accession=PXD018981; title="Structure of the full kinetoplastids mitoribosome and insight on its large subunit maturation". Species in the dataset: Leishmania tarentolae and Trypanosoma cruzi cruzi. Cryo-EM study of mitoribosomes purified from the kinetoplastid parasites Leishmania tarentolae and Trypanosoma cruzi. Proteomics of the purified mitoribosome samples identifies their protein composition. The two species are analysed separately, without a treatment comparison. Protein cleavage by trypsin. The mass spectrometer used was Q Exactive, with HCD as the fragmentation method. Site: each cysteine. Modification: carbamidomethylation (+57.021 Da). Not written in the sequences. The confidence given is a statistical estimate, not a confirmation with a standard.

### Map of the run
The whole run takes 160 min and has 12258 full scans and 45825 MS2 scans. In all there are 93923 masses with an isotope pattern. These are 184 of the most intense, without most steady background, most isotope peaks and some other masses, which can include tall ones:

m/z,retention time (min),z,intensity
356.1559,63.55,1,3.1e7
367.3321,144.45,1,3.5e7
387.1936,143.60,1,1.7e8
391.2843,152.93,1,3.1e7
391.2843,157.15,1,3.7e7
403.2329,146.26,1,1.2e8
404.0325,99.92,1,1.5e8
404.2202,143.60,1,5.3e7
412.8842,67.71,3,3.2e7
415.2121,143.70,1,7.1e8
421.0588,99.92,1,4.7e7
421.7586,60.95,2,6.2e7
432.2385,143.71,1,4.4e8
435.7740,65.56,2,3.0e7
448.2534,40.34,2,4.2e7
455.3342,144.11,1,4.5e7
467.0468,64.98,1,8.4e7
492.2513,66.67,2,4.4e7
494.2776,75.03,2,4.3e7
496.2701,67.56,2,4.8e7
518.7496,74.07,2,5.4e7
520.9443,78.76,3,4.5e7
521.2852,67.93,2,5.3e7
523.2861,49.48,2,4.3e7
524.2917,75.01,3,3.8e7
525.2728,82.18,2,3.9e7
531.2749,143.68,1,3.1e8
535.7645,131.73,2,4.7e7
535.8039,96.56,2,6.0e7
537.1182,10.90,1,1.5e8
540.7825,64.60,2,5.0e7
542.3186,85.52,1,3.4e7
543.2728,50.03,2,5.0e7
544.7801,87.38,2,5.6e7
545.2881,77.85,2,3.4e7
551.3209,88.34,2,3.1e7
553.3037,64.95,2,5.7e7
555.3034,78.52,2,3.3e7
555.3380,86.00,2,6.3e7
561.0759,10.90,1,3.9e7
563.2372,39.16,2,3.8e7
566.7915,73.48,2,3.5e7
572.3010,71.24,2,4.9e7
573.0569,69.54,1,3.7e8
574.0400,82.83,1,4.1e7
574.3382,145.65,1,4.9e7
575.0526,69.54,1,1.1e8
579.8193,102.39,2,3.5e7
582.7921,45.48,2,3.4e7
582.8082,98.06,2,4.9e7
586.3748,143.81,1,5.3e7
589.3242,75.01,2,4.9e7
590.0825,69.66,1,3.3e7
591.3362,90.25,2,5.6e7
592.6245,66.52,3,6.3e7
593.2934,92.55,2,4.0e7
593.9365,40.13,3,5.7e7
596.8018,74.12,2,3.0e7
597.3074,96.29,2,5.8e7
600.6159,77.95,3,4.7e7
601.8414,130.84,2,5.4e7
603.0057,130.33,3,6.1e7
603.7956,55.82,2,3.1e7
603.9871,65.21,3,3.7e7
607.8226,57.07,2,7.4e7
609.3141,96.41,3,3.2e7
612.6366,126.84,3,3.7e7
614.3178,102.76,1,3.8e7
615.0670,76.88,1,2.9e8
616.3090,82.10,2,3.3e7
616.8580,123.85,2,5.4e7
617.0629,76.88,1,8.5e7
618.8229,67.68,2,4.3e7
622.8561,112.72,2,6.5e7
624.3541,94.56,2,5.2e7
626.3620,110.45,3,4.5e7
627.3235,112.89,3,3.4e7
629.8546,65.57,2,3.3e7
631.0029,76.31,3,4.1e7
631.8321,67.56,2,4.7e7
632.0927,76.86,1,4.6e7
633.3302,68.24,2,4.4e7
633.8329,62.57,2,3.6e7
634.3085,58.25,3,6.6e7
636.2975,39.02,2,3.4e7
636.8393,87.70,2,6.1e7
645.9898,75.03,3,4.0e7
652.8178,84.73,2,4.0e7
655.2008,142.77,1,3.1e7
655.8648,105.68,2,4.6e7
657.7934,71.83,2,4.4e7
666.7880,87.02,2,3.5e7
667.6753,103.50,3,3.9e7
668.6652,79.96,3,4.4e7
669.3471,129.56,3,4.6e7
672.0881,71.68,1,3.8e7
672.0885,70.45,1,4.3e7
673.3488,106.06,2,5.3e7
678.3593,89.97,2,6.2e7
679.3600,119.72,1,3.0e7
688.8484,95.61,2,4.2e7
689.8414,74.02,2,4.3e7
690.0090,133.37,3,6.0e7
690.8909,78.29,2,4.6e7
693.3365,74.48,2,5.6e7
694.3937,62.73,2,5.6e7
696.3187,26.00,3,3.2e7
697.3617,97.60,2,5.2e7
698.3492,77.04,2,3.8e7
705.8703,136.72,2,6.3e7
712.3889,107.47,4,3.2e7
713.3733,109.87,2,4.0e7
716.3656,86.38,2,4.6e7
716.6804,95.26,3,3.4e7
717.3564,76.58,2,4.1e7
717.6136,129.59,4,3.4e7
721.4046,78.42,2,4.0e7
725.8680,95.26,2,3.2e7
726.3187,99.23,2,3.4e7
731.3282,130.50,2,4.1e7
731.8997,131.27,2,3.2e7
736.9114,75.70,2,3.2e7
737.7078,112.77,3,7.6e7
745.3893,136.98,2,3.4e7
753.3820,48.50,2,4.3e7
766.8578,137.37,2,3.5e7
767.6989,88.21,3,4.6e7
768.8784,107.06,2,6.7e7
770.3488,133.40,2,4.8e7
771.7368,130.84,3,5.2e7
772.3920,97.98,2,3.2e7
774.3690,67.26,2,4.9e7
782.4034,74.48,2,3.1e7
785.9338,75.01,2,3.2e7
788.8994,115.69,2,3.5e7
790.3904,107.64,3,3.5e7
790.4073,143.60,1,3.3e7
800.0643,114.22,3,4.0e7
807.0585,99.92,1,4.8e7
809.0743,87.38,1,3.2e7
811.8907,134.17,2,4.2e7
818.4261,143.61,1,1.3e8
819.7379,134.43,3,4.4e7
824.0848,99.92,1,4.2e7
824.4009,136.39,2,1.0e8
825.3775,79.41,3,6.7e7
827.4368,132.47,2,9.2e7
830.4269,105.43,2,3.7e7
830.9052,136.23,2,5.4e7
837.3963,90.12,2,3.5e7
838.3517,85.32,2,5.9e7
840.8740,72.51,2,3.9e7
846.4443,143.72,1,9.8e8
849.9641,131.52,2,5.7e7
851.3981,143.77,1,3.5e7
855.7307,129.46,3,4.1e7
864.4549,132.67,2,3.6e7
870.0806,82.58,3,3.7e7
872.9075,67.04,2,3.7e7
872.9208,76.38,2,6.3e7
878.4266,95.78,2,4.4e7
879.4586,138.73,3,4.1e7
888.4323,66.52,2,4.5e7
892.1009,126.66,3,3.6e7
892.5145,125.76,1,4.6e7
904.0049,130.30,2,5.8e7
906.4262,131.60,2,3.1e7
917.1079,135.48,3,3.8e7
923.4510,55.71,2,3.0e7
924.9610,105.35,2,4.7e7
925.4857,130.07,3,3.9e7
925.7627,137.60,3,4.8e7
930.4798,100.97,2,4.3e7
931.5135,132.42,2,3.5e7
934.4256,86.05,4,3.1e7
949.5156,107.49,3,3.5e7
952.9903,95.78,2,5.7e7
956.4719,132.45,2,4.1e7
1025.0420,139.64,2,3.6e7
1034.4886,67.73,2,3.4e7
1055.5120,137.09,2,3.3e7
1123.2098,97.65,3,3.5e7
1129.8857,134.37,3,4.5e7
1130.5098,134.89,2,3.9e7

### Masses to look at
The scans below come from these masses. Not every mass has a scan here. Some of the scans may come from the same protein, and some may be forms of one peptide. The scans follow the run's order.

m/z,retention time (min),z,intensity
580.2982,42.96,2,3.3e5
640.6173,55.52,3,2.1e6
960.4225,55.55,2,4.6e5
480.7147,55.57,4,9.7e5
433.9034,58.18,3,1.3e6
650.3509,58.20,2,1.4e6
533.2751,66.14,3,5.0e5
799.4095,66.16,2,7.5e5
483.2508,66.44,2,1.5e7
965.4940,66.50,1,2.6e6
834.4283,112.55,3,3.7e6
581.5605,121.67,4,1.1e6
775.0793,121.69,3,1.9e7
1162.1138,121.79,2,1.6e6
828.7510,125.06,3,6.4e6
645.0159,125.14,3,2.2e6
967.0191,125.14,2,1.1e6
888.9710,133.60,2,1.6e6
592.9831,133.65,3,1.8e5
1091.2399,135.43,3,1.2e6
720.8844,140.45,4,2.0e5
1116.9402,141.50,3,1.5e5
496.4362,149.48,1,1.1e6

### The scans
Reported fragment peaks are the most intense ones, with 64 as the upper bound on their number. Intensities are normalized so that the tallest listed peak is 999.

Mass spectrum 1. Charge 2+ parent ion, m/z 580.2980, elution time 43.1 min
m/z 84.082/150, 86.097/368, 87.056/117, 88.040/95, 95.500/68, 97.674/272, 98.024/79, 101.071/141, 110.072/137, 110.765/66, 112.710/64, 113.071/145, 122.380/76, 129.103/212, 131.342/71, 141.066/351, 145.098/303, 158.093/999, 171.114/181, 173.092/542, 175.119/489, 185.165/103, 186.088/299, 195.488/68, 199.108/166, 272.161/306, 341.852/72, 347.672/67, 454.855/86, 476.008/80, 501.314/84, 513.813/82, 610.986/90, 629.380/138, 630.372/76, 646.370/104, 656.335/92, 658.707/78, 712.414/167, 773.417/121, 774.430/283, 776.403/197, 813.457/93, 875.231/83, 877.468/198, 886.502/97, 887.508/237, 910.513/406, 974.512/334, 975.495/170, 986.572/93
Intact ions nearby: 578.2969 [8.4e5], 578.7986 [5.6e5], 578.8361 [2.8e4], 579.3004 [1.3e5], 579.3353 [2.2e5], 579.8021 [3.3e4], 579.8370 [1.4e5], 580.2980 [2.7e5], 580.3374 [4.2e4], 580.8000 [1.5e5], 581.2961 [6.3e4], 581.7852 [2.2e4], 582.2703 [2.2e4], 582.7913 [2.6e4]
Peaks accounted for: y1 at 175.12, y4 at 501.31, y5 at 629.38, y6 at 776.40, y7 at 877.47, y8 at 974.51, b2 at 186.09, y6-64 at 712.41, y7-64 at 813.46, y8-64 at 910.51, a1 at 87.06, a2 at 158.09, L/I immonium at 86.10, Q immonium at 101.07
Ranking:
  NAPTM[+15.9949]QNLVR (confidence 0.99)
From: Dehydrogenase-like protein (LtaPh_2510800, A0A640KNF0)

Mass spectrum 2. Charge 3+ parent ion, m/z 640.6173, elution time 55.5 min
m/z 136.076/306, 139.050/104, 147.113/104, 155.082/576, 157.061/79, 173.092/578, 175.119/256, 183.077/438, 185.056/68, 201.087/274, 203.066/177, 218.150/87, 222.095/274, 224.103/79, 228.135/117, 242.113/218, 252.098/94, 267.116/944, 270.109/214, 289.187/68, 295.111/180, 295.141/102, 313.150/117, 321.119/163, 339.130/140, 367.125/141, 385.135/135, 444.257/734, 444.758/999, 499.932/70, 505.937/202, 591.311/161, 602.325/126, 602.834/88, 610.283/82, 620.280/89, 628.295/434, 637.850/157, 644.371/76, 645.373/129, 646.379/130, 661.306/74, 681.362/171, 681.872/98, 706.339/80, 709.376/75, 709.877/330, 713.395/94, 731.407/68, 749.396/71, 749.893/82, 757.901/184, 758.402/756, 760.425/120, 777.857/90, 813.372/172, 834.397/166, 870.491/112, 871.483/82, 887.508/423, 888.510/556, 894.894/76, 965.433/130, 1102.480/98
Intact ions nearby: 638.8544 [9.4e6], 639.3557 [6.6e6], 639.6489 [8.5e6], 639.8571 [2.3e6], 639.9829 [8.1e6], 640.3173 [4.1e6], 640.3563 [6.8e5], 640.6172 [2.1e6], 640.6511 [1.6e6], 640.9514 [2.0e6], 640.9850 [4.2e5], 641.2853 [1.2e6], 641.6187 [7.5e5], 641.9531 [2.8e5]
Peaks accounted for: y1 at 147.11, y2 at 218.15, y3 at 289.19, y7 at 591.31, y8 at 706.34, y10 at 834.40, y11 at 965.43, y13^2 at 620.28, y16^2 at 777.86, y17^2 at 813.37, y18^2 at 894.89, b2 at 295.11, a2 at 267.12, Y immonium at 136.08
Ranking:
  MYADSIHHMGAN[+0.9840]GSGTAAK (confidence 0.99)
From: Dehydrogenase-like protein (LtaPh_2510800, A0A640KNF0)

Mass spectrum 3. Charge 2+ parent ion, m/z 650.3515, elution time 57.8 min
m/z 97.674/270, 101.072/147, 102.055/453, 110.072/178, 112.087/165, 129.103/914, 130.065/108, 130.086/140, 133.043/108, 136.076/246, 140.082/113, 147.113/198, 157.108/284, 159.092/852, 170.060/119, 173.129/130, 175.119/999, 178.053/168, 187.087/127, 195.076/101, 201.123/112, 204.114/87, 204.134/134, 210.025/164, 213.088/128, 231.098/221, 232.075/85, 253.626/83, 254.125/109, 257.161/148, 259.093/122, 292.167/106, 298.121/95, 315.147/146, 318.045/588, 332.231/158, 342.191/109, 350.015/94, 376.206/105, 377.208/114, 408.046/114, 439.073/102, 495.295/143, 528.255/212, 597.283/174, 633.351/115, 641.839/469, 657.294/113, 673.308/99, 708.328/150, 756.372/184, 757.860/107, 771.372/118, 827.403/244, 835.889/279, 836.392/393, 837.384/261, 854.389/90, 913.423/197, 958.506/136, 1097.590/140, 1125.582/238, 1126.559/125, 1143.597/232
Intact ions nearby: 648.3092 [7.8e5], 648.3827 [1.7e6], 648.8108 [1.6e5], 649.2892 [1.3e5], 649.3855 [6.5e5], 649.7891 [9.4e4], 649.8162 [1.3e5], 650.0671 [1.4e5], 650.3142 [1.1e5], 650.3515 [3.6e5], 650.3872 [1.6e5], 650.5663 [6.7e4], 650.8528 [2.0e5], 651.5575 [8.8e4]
Peaks accounted for: y1 at 175.12, y8 at 958.51, y10 at 1143.60, b3 at 342.19, b8 at 913.42, b10 at 1125.58, y1-18 at 157.11, y2-17 at 257.16, y10-17 at 1126.56, b2-17 at 254.13, a10 at 1097.59, parent-17^2 at 641.84, Q immonium at 101.07, R-17 immonium at 112.09
Ranking:
  RNAPTMQNLVR (confidence 0.90)
From: Dehydrogenase-like protein (LtaPh_2510800, A0A640KNF0)

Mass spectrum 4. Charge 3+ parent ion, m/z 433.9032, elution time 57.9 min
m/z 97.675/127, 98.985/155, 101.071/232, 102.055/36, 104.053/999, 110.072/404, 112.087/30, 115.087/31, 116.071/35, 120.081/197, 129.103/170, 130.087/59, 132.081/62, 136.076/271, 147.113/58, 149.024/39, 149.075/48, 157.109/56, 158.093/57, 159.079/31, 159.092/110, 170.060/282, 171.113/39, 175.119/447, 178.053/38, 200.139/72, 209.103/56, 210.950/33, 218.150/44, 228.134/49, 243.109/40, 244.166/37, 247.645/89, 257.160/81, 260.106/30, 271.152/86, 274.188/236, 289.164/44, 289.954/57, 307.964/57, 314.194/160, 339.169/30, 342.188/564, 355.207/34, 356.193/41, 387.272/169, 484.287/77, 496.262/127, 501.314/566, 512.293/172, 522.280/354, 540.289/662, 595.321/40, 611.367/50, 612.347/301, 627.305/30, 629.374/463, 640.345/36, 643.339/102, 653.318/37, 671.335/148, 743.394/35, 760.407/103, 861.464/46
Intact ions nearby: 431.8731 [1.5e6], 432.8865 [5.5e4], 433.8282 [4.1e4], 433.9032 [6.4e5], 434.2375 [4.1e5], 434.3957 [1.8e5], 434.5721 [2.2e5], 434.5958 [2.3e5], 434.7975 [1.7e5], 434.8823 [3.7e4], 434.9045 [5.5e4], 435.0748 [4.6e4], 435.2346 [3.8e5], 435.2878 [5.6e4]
Compared with scan 1, this peptide measures about 140.11 Da heavier. The peaks in common include that scan's y1, y4 and y5.
Peaks accounted for: y1 at 175.12, y2 at 274.19, y3 at 387.27, y4 at 501.31, y5 at 629.37, y6 at 760.41, y7 at 861.46, b2 at 271.15, b3 at 342.19, b5 at 540.29, b6 at 671.34, y1-18 at 157.11, y1-17 at 158.09, y2-17 at 257.16, y4-17 at 484.29, y5-17 at 612.35, y6-17 at 743.39, b5-18 at 522.28, b6-18 at 653.32, a3 at 314.19, a5 at 512.29, a6 at 643.34, int NL-28 at 200.14, int NL at 228.13, int QN at 243.11, int MQ at 260.11, int QNL at 356.19, Q immonium at 101.07, M immonium at 104.05, R-17 immonium at 112.09
Ranking:
  RNAPTMQNLVR (confidence 0.99)
From: Dehydrogenase-like protein (LtaPh_2510800, A0A640KNF0)

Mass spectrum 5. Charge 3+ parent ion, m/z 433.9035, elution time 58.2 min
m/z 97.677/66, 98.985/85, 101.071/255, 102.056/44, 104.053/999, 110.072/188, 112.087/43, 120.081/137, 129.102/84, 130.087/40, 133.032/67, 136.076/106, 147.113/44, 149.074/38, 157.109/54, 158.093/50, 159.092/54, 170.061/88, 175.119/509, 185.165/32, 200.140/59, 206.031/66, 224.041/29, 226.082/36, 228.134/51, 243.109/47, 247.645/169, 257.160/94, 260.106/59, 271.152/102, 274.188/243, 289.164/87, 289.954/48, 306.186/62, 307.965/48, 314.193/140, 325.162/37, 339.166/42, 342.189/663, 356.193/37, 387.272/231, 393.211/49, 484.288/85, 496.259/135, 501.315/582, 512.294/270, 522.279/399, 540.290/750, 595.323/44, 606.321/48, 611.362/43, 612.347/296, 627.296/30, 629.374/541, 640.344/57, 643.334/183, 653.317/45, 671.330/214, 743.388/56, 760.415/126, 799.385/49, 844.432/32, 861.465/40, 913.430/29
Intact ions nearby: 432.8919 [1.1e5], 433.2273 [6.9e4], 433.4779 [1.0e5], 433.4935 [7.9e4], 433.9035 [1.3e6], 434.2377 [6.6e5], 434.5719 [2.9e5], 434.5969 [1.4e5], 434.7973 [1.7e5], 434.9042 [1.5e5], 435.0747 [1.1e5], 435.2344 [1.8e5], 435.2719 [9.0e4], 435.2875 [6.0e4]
The same neutral mass as scan 3, in a different charge state and at about the same time. Shared peaks include that scan's b3, b8 and y1.
Peaks accounted for: y1 at 175.12, y2 at 274.19, y3 at 387.27, y4 at 501.32, y5 at 629.37, y6 at 760.42, y7 at 861.47, b2 at 271.15, b3 at 342.19, b5 at 540.29, b6 at 671.33, b7 at 799.39, b8 at 913.43, y1-18 at 157.11, y1-17 at 158.09, y2-17 at 257.16, y4-17 at 484.29, y5-17 at 612.35, y6-17 at 743.39, y7-17 at 844.43, b3-17 at 325.16, b5-18 at 522.28, b6-18 at 653.32, a3 at 314.19, a5 at 512.29, a6 at 643.33, int NL-28 at 200.14, int NL at 228.13, int QN at 243.11, int MQ at 260.11, int QNL at 356.19, Q immonium at 101.07, M immonium at 104.05, R-17 immonium at 112.09
Ranking:
  RNAPTMQNLVR (confidence 0.99)
From: Dehydrogenase-like protein (LtaPh_2510800, A0A640KNF0)

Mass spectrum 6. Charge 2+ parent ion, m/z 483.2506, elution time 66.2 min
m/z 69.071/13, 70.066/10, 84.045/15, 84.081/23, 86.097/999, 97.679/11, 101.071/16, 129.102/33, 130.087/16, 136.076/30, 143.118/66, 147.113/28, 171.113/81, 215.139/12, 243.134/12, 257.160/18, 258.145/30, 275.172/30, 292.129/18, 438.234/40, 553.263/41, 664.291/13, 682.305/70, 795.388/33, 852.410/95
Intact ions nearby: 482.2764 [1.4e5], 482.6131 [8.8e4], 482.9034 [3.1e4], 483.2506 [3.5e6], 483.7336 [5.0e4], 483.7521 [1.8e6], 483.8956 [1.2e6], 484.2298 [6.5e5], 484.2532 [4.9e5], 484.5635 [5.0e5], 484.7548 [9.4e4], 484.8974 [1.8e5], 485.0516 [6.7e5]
Peaks accounted for: y1 at 147.11, y2 at 275.17, y3 at 438.23, y4 at 553.26, y5 at 682.31, y6 at 795.39, y7 at 852.41, b2 at 171.11, y1-18 at 129.10, y1-17 at 130.09, y2-18 at 257.16, y2-17 at 258.15, y5-18 at 664.29, a2 at 143.12, int IE-28 at 215.14, int IE at 243.13, int YQ at 292.13, E-18 immonium at 84.05, K-17 immonium at 84.08, L/I immonium at 86.10, Q immonium at 101.07, Y immonium at 136.08
Ranking:
  LGIEDYQK (confidence 0.99)
From: Dehydrogenase-like protein (LtaPh_2510800, A0A640KNF0)

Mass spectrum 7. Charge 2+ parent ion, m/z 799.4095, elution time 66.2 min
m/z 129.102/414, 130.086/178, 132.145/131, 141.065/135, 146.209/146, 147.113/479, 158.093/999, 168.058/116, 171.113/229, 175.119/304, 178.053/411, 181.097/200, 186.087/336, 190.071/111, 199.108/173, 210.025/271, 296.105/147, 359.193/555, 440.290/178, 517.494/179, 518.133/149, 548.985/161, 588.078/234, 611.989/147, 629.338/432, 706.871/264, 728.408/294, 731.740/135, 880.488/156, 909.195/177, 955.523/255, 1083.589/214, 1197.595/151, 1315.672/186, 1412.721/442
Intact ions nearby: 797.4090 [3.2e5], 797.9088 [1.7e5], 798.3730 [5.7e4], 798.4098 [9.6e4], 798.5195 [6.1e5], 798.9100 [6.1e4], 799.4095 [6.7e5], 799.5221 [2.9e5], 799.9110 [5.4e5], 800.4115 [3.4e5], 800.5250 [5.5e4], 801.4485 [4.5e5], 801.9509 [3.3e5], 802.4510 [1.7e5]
Against scan 1, the neutral mass is about 438.22 Da heavier. The peaks in common include that scan's b2. Shifted by that mass: scan 1's y7 to 1315.67 (y11 here), y8 to 1412.72 (y12 here).
Peaks accounted for: y1 at 147.11, y3 at 359.19, y5 at 629.34, y6 at 728.41, y8 at 955.52, y9 at 1083.59, y11 at 1315.67, y12 at 1412.72, y12^2 at 706.87, b2 at 186.09, y1-18 at 129.10, y1-17 at 130.09, y10-17 at 1197.60, a2 at 158.09, int PT-28 at 171.11, int PT-18 at 181.10, int PT at 199.11
Ranking:
  NAPTMQNLVRNPDK (confidence 0.99)
From: Dehydrogenase-like protein (LtaPh_2510800, A0A640KNF0)

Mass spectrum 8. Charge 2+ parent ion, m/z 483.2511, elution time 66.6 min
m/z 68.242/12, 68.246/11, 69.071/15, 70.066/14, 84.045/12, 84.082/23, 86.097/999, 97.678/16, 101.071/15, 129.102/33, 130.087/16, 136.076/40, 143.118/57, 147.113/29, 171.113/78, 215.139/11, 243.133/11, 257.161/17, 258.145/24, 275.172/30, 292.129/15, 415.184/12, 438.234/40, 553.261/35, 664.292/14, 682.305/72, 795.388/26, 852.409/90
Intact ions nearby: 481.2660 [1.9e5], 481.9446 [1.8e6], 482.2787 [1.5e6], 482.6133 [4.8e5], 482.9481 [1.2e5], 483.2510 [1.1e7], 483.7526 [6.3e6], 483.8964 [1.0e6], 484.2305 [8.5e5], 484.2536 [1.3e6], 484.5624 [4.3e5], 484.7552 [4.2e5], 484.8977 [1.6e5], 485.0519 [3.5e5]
The same precursor as scan 6 and at about the same time. The peaks in common include that scan's b2, y1, y2, y3, y4, y5, y6 and y7.
Peaks accounted for: y1 at 147.11, y2 at 275.17, y3 at 438.23, y4 at 553.26, y5 at 682.31, y6 at 795.39, y7 at 852.41, b2 at 171.11, y1-18 at 129.10, y1-17 at 130.09, y2-18 at 257.16, y2-17 at 258.15, y5-18 at 664.29, a2 at 143.12, int IE-28 at 215.14, int IE at 243.13, int YQ at 292.13, int GIED at 415.18, E-18 immonium at 84.05, K-17 immonium at 84.08, L/I immonium at 86.10, Q immonium at 101.07, Y immonium at 136.08
Ranking:
  LGIEDYQK (confidence 0.99)
From: Dehydrogenase-like protein (LtaPh_2510800, A0A640KNF0)

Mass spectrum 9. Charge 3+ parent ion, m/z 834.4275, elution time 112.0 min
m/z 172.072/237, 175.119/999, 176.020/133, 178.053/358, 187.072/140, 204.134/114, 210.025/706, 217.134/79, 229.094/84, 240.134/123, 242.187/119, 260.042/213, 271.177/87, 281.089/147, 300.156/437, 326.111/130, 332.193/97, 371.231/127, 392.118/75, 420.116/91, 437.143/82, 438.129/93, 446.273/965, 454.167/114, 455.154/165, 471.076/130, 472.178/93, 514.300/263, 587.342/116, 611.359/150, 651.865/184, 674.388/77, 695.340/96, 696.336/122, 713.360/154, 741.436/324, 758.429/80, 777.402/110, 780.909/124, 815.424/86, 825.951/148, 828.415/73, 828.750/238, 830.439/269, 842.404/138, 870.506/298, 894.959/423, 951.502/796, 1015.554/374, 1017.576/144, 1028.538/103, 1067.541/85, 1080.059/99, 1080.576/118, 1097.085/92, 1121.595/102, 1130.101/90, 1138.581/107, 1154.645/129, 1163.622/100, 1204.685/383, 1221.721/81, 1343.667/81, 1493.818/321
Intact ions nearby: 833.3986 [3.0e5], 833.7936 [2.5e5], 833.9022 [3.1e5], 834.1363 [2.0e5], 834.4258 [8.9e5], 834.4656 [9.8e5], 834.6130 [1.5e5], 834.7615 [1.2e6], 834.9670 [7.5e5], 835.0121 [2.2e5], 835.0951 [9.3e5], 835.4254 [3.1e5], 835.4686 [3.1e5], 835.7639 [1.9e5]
Peaks accounted for: y1 at 175.12, y4 at 446.27, y6 at 674.39, y8 at 870.51, y9 at 1017.58, y10^2 at 587.34, y11^2 at 651.87, y13^2 at 780.91, y14^2 at 830.44, y15^2 at 894.96, y16^2 at 951.50, y17^2 at 1015.55, y20^3 at 777.40, y21^3 at 815.42, b2 at 172.07, b3 at 229.09, b5 at 472.18, b7 at 713.36, b8 at 842.40, y2-17 at 271.18, b4-17 at 326.11, b5-18 at 454.17, b5-17 at 455.15, b7-17 at 696.34, parent-17^3 at 828.75, int DA at 187.07, int KL at 242.19, int LDA at 300.16, int EKL at 371.23
Ranking:
  GNGNEKLEVEEERFPVLDASLR (confidence 0.99)
From: Dehydrogenase-like protein (LtaPh_2510800, A0A640KNF0)

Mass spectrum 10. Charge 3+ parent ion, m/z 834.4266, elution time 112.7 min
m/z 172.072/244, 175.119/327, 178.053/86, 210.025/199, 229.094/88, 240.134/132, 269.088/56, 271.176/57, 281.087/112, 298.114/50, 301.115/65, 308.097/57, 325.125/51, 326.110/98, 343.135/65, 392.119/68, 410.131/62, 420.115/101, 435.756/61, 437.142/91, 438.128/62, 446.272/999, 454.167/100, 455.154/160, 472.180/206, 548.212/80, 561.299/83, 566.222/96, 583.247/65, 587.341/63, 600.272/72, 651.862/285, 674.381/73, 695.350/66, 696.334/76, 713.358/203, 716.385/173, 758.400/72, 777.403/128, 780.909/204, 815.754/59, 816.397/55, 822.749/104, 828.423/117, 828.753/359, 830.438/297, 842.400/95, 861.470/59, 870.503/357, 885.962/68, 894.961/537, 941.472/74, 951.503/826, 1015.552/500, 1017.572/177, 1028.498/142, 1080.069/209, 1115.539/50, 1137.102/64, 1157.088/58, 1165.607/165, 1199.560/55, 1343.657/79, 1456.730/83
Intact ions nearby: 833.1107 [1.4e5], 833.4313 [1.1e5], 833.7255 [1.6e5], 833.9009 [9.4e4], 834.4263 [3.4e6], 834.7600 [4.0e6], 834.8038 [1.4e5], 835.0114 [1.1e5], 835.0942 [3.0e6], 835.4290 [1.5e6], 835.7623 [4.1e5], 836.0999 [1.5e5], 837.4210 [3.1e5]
Same precursor as scan 9. Recurring here: scan 9's y10^2, y11^2, y13^2, y14^2, y15^2, y16^2, y17^2 and y20^3.
Peaks accounted for: y1 at 175.12, y4 at 446.27, y5 at 561.30, y6 at 674.38, y8 at 870.50, y8^2 at 435.76, y9 at 1017.57, y10^2 at 587.34, y11^2 at 651.86, y12^2 at 716.39, y13^2 at 780.91, y14^2 at 830.44, y15^2 at 894.96, y16^2 at 951.50, y17^2 at 1015.55, y18^2 at 1080.07, y19^2 at 1137.10, y19^3 at 758.40, y20^2 at 1165.61, y20^3 at 777.40, b2 at 172.07, b3 at 229.09, b4 at 343.14, b5 at 472.18, b6 at 600.27, b7 at 713.36, b8 at 842.40, b9 at 941.47, b11 at 1199.56, b18^2 at 1028.50, y2-17 at 271.18, y15-18^2 at 885.96, y20-17^2 at 1157.09, b4-18 at 325.13, b4-17 at 326.11, b5-18 at 454.17, b5-17 at 455.15, b6-17 at 583.25, b7-18 at 695.35, b7-17 at 696.33, parent-18^3 at 828.42, parent-17^3 at 828.75, int GNE at 301.12
Ranking:
  GNGNEKLEVEEERFPVLDASLR (confidence 0.99)
From: Dehydrogenase-like protein (LtaPh_2510800, A0A640KNF0)

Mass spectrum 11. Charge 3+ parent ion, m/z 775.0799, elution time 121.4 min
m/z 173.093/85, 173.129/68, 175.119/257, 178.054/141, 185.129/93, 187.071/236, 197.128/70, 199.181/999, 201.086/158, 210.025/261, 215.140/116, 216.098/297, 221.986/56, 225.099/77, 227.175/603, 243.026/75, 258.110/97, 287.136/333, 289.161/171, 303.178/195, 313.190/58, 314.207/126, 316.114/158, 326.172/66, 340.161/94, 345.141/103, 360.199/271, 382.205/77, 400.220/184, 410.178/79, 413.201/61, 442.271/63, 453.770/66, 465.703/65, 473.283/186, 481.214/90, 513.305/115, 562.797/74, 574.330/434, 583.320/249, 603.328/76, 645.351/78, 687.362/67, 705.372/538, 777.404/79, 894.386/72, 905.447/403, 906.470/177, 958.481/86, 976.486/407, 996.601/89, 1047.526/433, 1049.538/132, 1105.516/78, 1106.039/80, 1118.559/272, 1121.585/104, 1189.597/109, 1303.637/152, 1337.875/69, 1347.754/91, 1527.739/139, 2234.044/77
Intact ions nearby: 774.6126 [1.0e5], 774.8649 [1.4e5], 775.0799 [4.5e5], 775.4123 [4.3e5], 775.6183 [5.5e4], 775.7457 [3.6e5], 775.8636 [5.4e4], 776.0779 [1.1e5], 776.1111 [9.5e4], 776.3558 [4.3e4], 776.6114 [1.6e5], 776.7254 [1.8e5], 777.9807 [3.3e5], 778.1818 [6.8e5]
Peaks accounted for: y1 at 175.12, y2 at 289.16, y3 at 360.20, y4 at 473.28, y5 at 574.33, y6 at 705.37, y8 at 905.45, y9 at 976.49, y10 at 1047.53, y11 at 1118.56, y12 at 1189.60, y13 at 1303.64, y15 at 1527.74, b2 at 227.18, b3 at 314.21, b4 at 442.27, b5 at 513.31, b12^2 at 603.33, b14 at 1347.75, y6-18 at 687.36, y9-18 at 958.48, a2 at 199.18, int AE-28 at 173.09, int AL at 185.13, int TI-18 at 197.13, int AE at 201.09, int TI at 215.14, int SQ at 216.10, int SH at 225.10, int SQA at 287.14, int LSQA at 400.22, int ASHN at 410.18
Ranking:
  LLSQALVASHNAAAAEAMTIANR (confidence 0.99)
From: Dehydrogenase-like protein (LtaPh_2510800, A0A640KNF0)

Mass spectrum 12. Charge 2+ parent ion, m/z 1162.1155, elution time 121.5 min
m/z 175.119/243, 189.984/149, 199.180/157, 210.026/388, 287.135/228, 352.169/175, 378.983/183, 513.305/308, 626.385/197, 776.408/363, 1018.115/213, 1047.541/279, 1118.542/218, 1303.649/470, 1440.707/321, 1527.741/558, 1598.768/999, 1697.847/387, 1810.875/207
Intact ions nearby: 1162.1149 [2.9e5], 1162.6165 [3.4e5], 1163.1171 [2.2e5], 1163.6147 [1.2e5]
The same neutral mass as scan 11, at another charge and at about the same time. Recurring here: that scan's b5, y1, y10, y13 and y15.
Peaks accounted for: y1 at 175.12, y7 at 776.41, y10 at 1047.54, y13 at 1303.65, y14 at 1440.71, y15 at 1527.74, y16 at 1598.77, y17 at 1697.85, b5 at 513.31, b6 at 626.39, a2 at 199.18, int SQA at 287.14
Ranking:
  LLSQALVASHNAAAAEAMTIANR (confidence 0.90)
From: Dehydrogenase-like protein (LtaPh_2510800, A0A640KNF0)

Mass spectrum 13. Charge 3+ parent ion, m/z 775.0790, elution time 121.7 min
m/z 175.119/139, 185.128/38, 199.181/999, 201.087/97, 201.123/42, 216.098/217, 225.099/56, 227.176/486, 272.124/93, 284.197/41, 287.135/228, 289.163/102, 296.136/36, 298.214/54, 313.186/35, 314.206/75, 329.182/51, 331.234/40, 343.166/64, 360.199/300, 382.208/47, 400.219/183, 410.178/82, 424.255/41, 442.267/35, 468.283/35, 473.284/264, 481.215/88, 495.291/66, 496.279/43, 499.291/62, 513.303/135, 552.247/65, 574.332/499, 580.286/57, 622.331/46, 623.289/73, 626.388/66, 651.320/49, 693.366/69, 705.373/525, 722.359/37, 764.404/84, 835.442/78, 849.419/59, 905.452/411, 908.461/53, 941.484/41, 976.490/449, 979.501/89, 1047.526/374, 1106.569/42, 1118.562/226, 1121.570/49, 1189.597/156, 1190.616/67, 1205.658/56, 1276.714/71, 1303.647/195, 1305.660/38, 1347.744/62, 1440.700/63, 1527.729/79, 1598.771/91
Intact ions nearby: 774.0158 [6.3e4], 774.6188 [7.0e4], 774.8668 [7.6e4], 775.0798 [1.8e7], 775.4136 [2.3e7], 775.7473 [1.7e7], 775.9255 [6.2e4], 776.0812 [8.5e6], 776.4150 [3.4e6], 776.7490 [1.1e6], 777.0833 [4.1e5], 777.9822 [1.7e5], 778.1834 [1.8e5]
Same neutral mass as scan 12, at another charge and at about the same time. Shared peaks include that scan's b5, b6, y1, y10, y13, y14, y15 and y16.
Peaks accounted for: y1 at 175.12, y2 at 289.16, y3 at 360.20, y4 at 473.28, y5 at 574.33, y6 at 705.37, y8 at 905.45, y9 at 976.49, y10 at 1047.53, y11 at 1118.56, y12 at 1189.60, y13 at 1303.65, y14 at 1440.70, y15 at 1527.73, y16 at 1598.77, y17^2 at 849.42, y19^2 at 941.48, b2 at 227.18, b3 at 314.21, b4 at 442.27, b5 at 513.30, b6 at 626.39, b12 at 1205.66, b14 at 1347.74, b4-18 at 424.26, b5-18 at 495.29, b5-17 at 496.28, a2 at 199.18, int AL at 185.13, int AE at 201.09, int LS at 201.12, int SQ at 216.10, int SH at 225.10, int AAE at 272.12, int ALV at 284.20, int SQA at 287.14, int ASH at 296.14, int QAL at 313.19, int LSQ at 329.18, int LSQA at 400.22, int ASHN at 410.18
Ranking:
  LLSQALVASHNAAAAEAMTIANR (confidence 0.99)
From: Dehydrogenase-like protein (LtaPh_2510800, A0A640KNF0)

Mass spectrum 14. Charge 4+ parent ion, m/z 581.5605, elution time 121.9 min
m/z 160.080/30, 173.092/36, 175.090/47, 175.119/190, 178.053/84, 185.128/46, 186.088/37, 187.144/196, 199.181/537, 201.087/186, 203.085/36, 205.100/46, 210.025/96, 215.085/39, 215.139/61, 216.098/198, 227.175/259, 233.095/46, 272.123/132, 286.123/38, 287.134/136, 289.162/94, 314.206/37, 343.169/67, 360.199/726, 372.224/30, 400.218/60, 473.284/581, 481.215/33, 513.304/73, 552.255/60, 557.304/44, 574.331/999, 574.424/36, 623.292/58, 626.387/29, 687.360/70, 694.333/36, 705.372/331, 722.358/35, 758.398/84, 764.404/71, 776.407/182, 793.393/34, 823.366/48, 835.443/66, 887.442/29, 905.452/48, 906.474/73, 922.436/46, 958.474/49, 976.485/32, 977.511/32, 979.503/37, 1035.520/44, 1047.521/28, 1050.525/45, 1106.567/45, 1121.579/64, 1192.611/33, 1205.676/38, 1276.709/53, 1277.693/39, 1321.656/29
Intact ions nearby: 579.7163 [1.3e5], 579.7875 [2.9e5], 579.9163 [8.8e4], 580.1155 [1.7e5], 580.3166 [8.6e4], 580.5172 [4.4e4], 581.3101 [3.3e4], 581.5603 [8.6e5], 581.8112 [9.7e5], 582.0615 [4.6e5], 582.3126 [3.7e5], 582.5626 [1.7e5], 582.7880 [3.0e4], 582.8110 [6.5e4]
The same neutral mass as scan 13, in a different charge state and at about the same time. The peaks in common include scan 13's y2, y3, y4, y5, y6, y8, y9 and y10.
Peaks accounted for: y1 at 175.12, y2 at 289.16, y3 at 360.20, y4 at 473.28, y5 at 574.33, y6 at 705.37, y7 at 776.41, y8 at 905.45, y9 at 976.49, y10 at 1047.52, b2 at 227.18, b3 at 314.21, b5 at 513.30, b6 at 626.39, b13 at 1276.71, y3-17 at 343.17, y5-17 at 557.30, y6-18 at 687.36, y7-18 at 758.40, y8-18 at 887.44, y9-18 at 958.47, a2 at 199.18, int AE-28 at 173.09, int AM-28 at 175.09, int AL at 185.13, int NA at 186.09, int TI-28 at 187.14, int AE at 201.09, int AM at 203.09, int MT-28 at 205.10, int MT-18 at 215.09, int TI at 215.14, int SQ at 216.10, int MT at 233.10, int AAE at 272.12, int SQA at 287.13, int LSQA at 400.22
Ranking:
  LLSQALVASHNAAAAEAMTIANR (confidence 0.99)
From: Dehydrogenase-like protein (LtaPh_2510800, A0A640KNF0)

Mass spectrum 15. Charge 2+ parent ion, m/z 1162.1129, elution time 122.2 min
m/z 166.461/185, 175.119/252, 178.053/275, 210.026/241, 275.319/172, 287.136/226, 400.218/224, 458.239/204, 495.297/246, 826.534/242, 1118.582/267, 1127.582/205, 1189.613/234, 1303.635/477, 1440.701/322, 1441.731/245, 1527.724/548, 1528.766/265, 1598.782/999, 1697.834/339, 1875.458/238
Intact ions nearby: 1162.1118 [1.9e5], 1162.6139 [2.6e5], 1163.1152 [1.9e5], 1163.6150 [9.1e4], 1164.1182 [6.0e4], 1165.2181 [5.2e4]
The same neutral mass as scan 13, in a different charge state and at about the same time. Shared peaks include that scan's y1, y11, y12, y13, y14, y15 and y16.
Peaks accounted for: y1 at 175.12, y11 at 1118.58, y12 at 1189.61, y13 at 1303.64, y14 at 1440.70, y15 at 1527.72, y16 at 1598.78, y17 at 1697.83, b5-18 at 495.30, int SQA at 287.14, int LSQA at 400.22
Ranking:
  LLSQALVASHNAAAAEAMTIANR (confidence 0.90)
From: Dehydrogenase-like protein (LtaPh_2510800, A0A640KNF0)

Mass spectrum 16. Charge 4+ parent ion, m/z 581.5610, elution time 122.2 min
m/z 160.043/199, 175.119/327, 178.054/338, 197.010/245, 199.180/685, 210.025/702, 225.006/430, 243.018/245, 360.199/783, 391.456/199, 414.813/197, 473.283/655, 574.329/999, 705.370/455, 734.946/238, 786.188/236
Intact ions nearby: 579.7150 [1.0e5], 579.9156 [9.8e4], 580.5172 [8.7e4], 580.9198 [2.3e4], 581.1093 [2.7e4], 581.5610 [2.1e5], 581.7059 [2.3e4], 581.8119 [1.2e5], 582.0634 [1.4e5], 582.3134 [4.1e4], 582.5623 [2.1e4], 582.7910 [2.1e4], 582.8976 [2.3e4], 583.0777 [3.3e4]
The same neutral mass as scan 13, in a different charge state and at about the same time. Shared peaks include scan 13's y1, y3, y4, y5 and y6.
Peaks accounted for: y1 at 175.12, y3 at 360.20, y4 at 473.28, y5 at 574.33, y6 at 705.37, a2 at 199.18
Ranking:
  LLSQALVASHNAAAAEAMTIANR (confidence 0.60)
  another sequence or form (confidence 0.40)
From: Dehydrogenase-like protein (LtaPh_2510800, A0A640KNF0), if the peptide is right

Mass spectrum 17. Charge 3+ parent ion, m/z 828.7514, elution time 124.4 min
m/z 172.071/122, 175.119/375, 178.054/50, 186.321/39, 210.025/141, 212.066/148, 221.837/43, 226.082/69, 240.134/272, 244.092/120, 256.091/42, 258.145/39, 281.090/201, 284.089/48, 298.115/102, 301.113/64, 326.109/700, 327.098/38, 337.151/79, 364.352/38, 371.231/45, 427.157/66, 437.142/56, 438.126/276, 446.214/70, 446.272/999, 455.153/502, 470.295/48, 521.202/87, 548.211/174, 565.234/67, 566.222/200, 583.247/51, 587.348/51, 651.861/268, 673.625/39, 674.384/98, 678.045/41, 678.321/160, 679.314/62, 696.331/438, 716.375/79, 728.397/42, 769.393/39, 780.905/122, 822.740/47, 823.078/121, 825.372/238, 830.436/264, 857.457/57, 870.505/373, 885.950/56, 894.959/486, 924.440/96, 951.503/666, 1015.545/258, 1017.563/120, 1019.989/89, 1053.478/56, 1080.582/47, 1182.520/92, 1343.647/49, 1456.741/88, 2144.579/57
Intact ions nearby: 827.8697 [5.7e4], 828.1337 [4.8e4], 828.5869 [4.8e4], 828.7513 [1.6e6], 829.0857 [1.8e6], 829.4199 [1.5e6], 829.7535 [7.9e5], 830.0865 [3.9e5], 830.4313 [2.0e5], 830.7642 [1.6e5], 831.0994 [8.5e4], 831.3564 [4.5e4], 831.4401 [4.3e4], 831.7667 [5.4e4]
Against scan 10, the neutral mass is about 17.03 Da lighter. The peaks in common include that scan's y9, y11^2, y12^2, y13^2, y14^2, y15^2, y16^2 and y17^2. Shifted by that mass: scan 10's b4 to 326.11, b5 to 455.15, b6 to 583.25, b7 to 696.33, b8 to 825.37.
Peaks accounted for: y1 at 175.12, y4 at 446.27, y6 at 674.38, y8 at 870.51, y9 at 1017.56, y11^2 at 651.86, y12^2 at 716.38, y13^2 at 780.91, y14^2 at 830.44, y15^2 at 894.96, y16^2 at 951.50, y17^2 at 1015.55, b2 at 172.07, b4 at 326.11, b5 at 455.15, b6 at 583.25, b7 at 696.33, b8 at 825.37, b9 at 924.44, b10 at 1053.48, b11 at 1182.52, b18^2 at 1019.99, y15-18^2 at 885.95, b3-17 at 212.07, b5-18 at 437.14, b5-17 at 438.13, b6-18 at 565.23, b6-17 at 566.22, b7-18 at 678.32, a4 at 298.12, a5 at 427.16, parent-18^3 at 822.74, parent-17^3 at 823.08, int EK-18 at 240.13, int EK at 258.15, int GN[-17.0265]E at 284.09, int EKL at 371.23, int KLEV at 470.30
Ranking:
  GNGN[-17.0265]EKLEVEEERFPVLDASLR (confidence 0.50)
  GN[-17.0265]GNEKLEVEEERFPVLDASLR (confidence 0.15)
  another sequence or form (confidence 0.35)
From: Dehydrogenase-like protein (LtaPh_2510800, A0A640KNF0), if the peptide is right

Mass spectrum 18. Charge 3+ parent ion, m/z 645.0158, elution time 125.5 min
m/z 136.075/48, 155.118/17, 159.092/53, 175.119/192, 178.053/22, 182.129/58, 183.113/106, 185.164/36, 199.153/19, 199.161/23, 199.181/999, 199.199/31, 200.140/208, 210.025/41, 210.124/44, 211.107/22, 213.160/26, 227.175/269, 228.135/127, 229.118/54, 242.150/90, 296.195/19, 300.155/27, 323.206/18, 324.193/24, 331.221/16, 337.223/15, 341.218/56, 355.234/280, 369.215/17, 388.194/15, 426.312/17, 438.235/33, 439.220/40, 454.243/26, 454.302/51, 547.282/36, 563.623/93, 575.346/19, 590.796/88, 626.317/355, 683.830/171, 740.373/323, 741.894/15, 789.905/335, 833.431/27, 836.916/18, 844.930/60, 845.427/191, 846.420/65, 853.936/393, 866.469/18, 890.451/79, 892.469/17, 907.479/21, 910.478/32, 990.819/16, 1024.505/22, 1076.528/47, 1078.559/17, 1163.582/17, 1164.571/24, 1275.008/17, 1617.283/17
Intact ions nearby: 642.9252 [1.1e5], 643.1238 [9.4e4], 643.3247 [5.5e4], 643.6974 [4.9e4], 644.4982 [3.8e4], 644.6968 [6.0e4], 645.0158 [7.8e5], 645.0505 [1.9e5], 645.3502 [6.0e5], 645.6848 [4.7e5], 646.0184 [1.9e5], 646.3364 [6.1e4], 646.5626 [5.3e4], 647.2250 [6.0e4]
Peaks accounted for: y1 at 175.12, y2 at 331.22, y4 at 575.35, y8 at 907.48, y8^2 at 454.24, y9^2 at 547.28, y10^2 at 590.80, y11^2 at 626.32, y12^2 at 683.83, y13^2 at 740.37, y14^2 at 789.91, y15^2 at 853.94, y16^2 at 910.48, b2 at 227.18, b3 at 355.23, b4 at 454.30, y7-17 at 833.43, y8-17 at 890.45, y9-17 at 1076.53, y15-18^2 at 844.93, y15-17^2 at 845.43, b3-18 at 337.22, a2 at 199.18, int VL-28 at 185.16, int QV-28 at 200.14, int VL at 213.16, int QV at 228.14, int LD at 229.12, int IQ at 242.15, int LDA at 300.16, int IQV at 341.22, W immonium at 159.09
Ranking:
  LIQVLDASWGSSTMLRR (confidence 0.99)
From: Dehydrogenase-like protein (LtaPh_2510800, A0A640KNF0)

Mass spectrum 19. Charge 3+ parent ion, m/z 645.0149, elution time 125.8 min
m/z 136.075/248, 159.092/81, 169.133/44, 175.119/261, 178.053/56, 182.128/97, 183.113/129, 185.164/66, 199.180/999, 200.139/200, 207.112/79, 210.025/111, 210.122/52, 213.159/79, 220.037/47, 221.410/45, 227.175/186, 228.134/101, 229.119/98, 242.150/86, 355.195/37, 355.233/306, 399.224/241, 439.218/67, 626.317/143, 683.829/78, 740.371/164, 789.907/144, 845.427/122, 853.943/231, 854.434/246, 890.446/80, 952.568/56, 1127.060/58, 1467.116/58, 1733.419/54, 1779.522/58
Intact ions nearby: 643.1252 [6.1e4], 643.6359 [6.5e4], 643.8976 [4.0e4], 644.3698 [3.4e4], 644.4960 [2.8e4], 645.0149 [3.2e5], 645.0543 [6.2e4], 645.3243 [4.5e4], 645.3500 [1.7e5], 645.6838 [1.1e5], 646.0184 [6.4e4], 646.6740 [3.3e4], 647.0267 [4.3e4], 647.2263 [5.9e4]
Same precursor as scan 18 and at about the same time. Shared peaks include that scan's b2, b3, y1, y11^2, y12^2, y13^2, y14^2 and y15^2.
Peaks accounted for: y1 at 175.12, y11^2 at 626.32, y12^2 at 683.83, y13^2 at 740.37, y14^2 at 789.91, y15^2 at 853.94, b2 at 227.18, b3 at 355.23, y8-17 at 890.45, y15-17^2 at 845.43, a2 at 199.18, int VL-28 at 185.16, int QV-28 at 200.14, int VL at 213.16, int QV at 228.13, int LD at 229.12, int IQ at 242.15, int VLDA at 399.22, W immonium at 159.09
Ranking:
  LIQVLDASWGSSTMLRR (confidence 0.90)
From: Dehydrogenase-like protein (LtaPh_2510800, A0A640KNF0)

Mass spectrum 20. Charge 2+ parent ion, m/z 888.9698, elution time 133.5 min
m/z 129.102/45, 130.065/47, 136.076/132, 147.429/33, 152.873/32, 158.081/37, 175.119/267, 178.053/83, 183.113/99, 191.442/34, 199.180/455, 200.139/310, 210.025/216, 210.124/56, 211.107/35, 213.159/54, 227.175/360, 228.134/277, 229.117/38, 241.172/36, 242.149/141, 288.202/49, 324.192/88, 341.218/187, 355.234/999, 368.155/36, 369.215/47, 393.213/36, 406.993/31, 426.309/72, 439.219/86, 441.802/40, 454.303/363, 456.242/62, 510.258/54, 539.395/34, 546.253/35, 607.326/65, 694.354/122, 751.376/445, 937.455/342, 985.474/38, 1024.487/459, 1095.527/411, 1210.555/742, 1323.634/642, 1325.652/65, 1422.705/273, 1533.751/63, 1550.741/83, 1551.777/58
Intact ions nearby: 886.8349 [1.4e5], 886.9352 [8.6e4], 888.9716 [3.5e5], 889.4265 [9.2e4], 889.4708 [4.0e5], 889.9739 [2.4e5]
Relative to scan 19, the neutral mass is about 156.10 Da lighter. Recurring here: that scan's b2, b3 and y1.
Peaks accounted for: y1 at 175.12, y2 at 288.20, y5 at 607.33, y6 at 694.35, y7 at 751.38, y8 at 937.46, y9 at 1024.49, y10 at 1095.53, y11 at 1210.56, y12 at 1323.63, y13 at 1422.71, b2 at 227.18, b3 at 355.23, b4 at 454.30, a2 at 199.18, a4 at 426.31, int QV-28 at 200.14, int VL at 213.16, int QV at 228.13, int LD at 229.12, int IQ at 242.15, int IQV at 341.22, int QVLD at 456.24
Ranking:
  LIQVLDASWGSSTMLR (confidence 0.99)
From: Dehydrogenase-like protein (LtaPh_2510800, A0A640KNF0)

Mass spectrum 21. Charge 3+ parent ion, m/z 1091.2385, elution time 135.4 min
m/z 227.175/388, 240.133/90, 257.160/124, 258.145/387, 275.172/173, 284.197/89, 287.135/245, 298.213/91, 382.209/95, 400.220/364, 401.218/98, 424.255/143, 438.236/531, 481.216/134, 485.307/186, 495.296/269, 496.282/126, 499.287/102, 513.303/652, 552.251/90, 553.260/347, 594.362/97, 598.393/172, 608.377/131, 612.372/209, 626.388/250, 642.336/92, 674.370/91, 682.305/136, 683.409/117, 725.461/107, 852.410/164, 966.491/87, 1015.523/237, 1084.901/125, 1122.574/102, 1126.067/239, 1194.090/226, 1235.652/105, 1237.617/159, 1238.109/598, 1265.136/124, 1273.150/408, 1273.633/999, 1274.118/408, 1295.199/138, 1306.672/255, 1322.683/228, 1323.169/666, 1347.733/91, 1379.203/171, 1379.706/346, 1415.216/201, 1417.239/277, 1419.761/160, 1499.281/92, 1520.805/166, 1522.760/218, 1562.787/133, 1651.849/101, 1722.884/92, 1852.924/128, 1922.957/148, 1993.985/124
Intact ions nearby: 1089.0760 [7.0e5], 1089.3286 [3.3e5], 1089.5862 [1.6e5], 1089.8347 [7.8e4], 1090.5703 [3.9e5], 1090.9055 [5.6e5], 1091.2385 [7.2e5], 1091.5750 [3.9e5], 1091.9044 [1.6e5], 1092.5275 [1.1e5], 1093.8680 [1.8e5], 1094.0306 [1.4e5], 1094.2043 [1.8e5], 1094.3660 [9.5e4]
Peaks accounted for: y2 at 275.17, y3 at 438.24, y4 at 553.26, y5 at 682.31, y7 at 852.41, y10 at 1235.65, y11 at 1306.67, y13 at 1520.81, y14 at 1651.85, y15 at 1722.88, y17 at 1922.96, y18 at 1993.99, y21^2 at 1126.07, y23^2 at 1238.11, y24^2 at 1273.63, y25^2 at 1323.17, y26^2 at 1379.71, y27^2 at 1415.22, y29^2 at 1522.76, b2 at 227.18, b5 at 513.30, b6 at 626.39, b7 at 725.46, b15 at 1419.76, b26^2 at 1295.20, b28^2 at 1417.24, b30^2 at 1562.79, y2-18 at 257.16, y2-17 at 258.15, b4-18 at 424.26, b5-18 at 495.30, b5-17 at 496.28, b6-18 at 608.38, a5 at 485.31, a6 at 598.39, parent-18^3 at 1084.90, int ALV at 284.20, int SQA at 287.14, int LSQA at 400.22
Ranking:
  LLSQALVASHN[+0.9840]AAAAEAMTIANRLGIEDYQK as its M+1 isotope (confidence 0.80)
  LLSQALVASHNAAAAEAMTIANRLGIEDYQK as its M+2 isotope (confidence 0.10)
From: Dehydrogenase-like protein (LtaPh_2510800, A0A640KNF0)

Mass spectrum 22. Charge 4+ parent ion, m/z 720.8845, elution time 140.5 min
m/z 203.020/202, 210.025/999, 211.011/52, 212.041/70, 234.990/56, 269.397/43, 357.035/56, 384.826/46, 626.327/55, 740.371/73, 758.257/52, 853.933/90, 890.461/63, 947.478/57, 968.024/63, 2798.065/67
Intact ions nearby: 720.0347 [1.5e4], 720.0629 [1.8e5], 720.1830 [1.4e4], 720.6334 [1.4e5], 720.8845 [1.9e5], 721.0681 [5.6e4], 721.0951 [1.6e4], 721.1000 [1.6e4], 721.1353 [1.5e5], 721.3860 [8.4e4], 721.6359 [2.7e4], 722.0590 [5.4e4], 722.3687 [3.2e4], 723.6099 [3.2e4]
Peaks accounted for: y11^2 at 626.33, y13^2 at 740.37, y15^2 at 853.93, b8 at 947.48, y8-17 at 890.46
Ranking:
  LGIEDYQKLIQVLDASWGSSTMLRR as its M+1 isotope (confidence 0.60)
  another sequence or form (confidence 0.40)
From: Dehydrogenase-like protein (LtaPh_2510800, A0A640KNF0), if the peptide is right

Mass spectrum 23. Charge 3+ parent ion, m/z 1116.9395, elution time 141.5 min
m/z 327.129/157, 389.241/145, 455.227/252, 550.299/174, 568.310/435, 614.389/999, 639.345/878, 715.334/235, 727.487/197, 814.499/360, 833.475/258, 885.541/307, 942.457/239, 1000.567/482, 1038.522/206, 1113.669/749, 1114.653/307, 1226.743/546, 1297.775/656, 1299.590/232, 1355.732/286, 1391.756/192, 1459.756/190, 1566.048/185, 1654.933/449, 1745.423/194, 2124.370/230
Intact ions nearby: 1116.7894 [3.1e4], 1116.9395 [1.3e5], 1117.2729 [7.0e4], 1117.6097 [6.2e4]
Peaks accounted for: y3 at 389.24, y5 at 614.39, y7 at 814.50, y8 at 885.54, y9 at 1000.57, y10 at 1113.67, y11 at 1226.74, y12 at 1297.78, y15 at 1654.93, b3 at 327.13, b4 at 455.23, b5 at 568.31, b6 at 639.35, b11 at 1038.52, b5-18 at 550.30
Ranking:
  NPDKLAPSSGASIDNLLEDLALLDASLPKIEK as its M+1 isotope (confidence 0.85)
  NPDKLAPSSGASIDN[+0.9840]LLEDLALLDASLPKIEK (confidence 0.05)
From: Dehydrogenase-like protein (LtaPh_2510800, A0A640KNF0)

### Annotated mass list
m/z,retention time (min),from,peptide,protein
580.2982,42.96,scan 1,NAPTM[+15.9949]QNLVR,Dehydrogenase-like protein (A0A640KNF0)
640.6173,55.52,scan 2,MYADSIHHMGAN[+0.9840]GSGTAAK,Dehydrogenase-like protein (A0A640KNF0)
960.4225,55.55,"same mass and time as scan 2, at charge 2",MYADSIHHMGAN[+0.9840]GSGTAAK,Dehydrogenase-like protein (A0A640KNF0)
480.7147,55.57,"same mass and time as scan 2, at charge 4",MYADSIHHMGAN[+0.9840]GSGTAAK,Dehydrogenase-like protein (A0A640KNF0)
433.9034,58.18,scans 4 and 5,RNAPTMQNLVR,Dehydrogenase-like protein (A0A640KNF0)
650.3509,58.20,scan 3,RNAPTMQNLVR,Dehydrogenase-like protein (A0A640KNF0)
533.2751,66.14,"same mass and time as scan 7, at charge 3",NAPTMQNLVRNPDK,Dehydrogenase-like protein (A0A640KNF0)
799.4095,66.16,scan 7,NAPTMQNLVRNPDK,Dehydrogenase-like protein (A0A640KNF0)
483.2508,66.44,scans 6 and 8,LGIEDYQK,Dehydrogenase-like protein (A0A640KNF0)
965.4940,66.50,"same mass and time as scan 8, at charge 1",LGIEDYQK,Dehydrogenase-like protein (A0A640KNF0)
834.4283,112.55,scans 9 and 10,GNGNEKLEVEEERFPVLDASLR,Dehydrogenase-like protein (A0A640KNF0)
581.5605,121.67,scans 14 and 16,LLSQALVASHNAAAAEAMTIANR,Dehydrogenase-like protein (A0A640KNF0)
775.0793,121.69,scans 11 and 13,LLSQALVASHNAAAAEAMTIANR,Dehydrogenase-like protein (A0A640KNF0)
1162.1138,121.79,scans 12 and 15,LLSQALVASHNAAAAEAMTIANR,Dehydrogenase-like protein (A0A640KNF0)
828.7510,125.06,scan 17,GNGN[-17.0265]EKLEVEEERFPVLDASLR (uncertain),"Dehydrogenase-like protein (A0A640KNF0), if the peptide is right"
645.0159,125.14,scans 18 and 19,LIQVLDASWGSSTMLRR,Dehydrogenase-like protein (A0A640KNF0)
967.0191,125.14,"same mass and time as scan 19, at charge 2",LIQVLDASWGSSTMLRR,Dehydrogenase-like protein (A0A640KNF0)
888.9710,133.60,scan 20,LIQVLDASWGSSTMLR,Dehydrogenase-like protein (A0A640KNF0)
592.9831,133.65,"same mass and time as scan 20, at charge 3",LIQVLDASWGSSTMLR,Dehydrogenase-like protein (A0A640KNF0)
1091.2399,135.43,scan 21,LLSQALVASHN[+0.9840]AAAAEAMTIANRLGIEDYQK as its M+1 isotope (uncertain),Dehydrogenase-like protein (A0A640KNF0)
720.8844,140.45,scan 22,LGIEDYQKLIQVLDASWGSSTMLRR as its M+1 isotope (uncertain),"Dehydrogenase-like protein (A0A640KNF0), if the peptide is right"
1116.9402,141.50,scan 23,NPDKLAPSSGASIDNLLEDLALLDASLPKIEK as its M+1 isotope,Dehydrogenase-like protein (A0A640KNF0)
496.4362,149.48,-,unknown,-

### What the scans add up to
- Scans 1, 2, 3, 4, 5, 6, 7, 8, 9, 10, 11, 12, 13, 14, 15, 18, 19, 20, 21 and 23: 11 peptides of Dehydrogenase-like protein (LtaPh_2510800, A0A640KNF0). These scans cover residues 171-279 and 281-302 of its 350 residues. Scans 16, 17 and 22 may belong here too.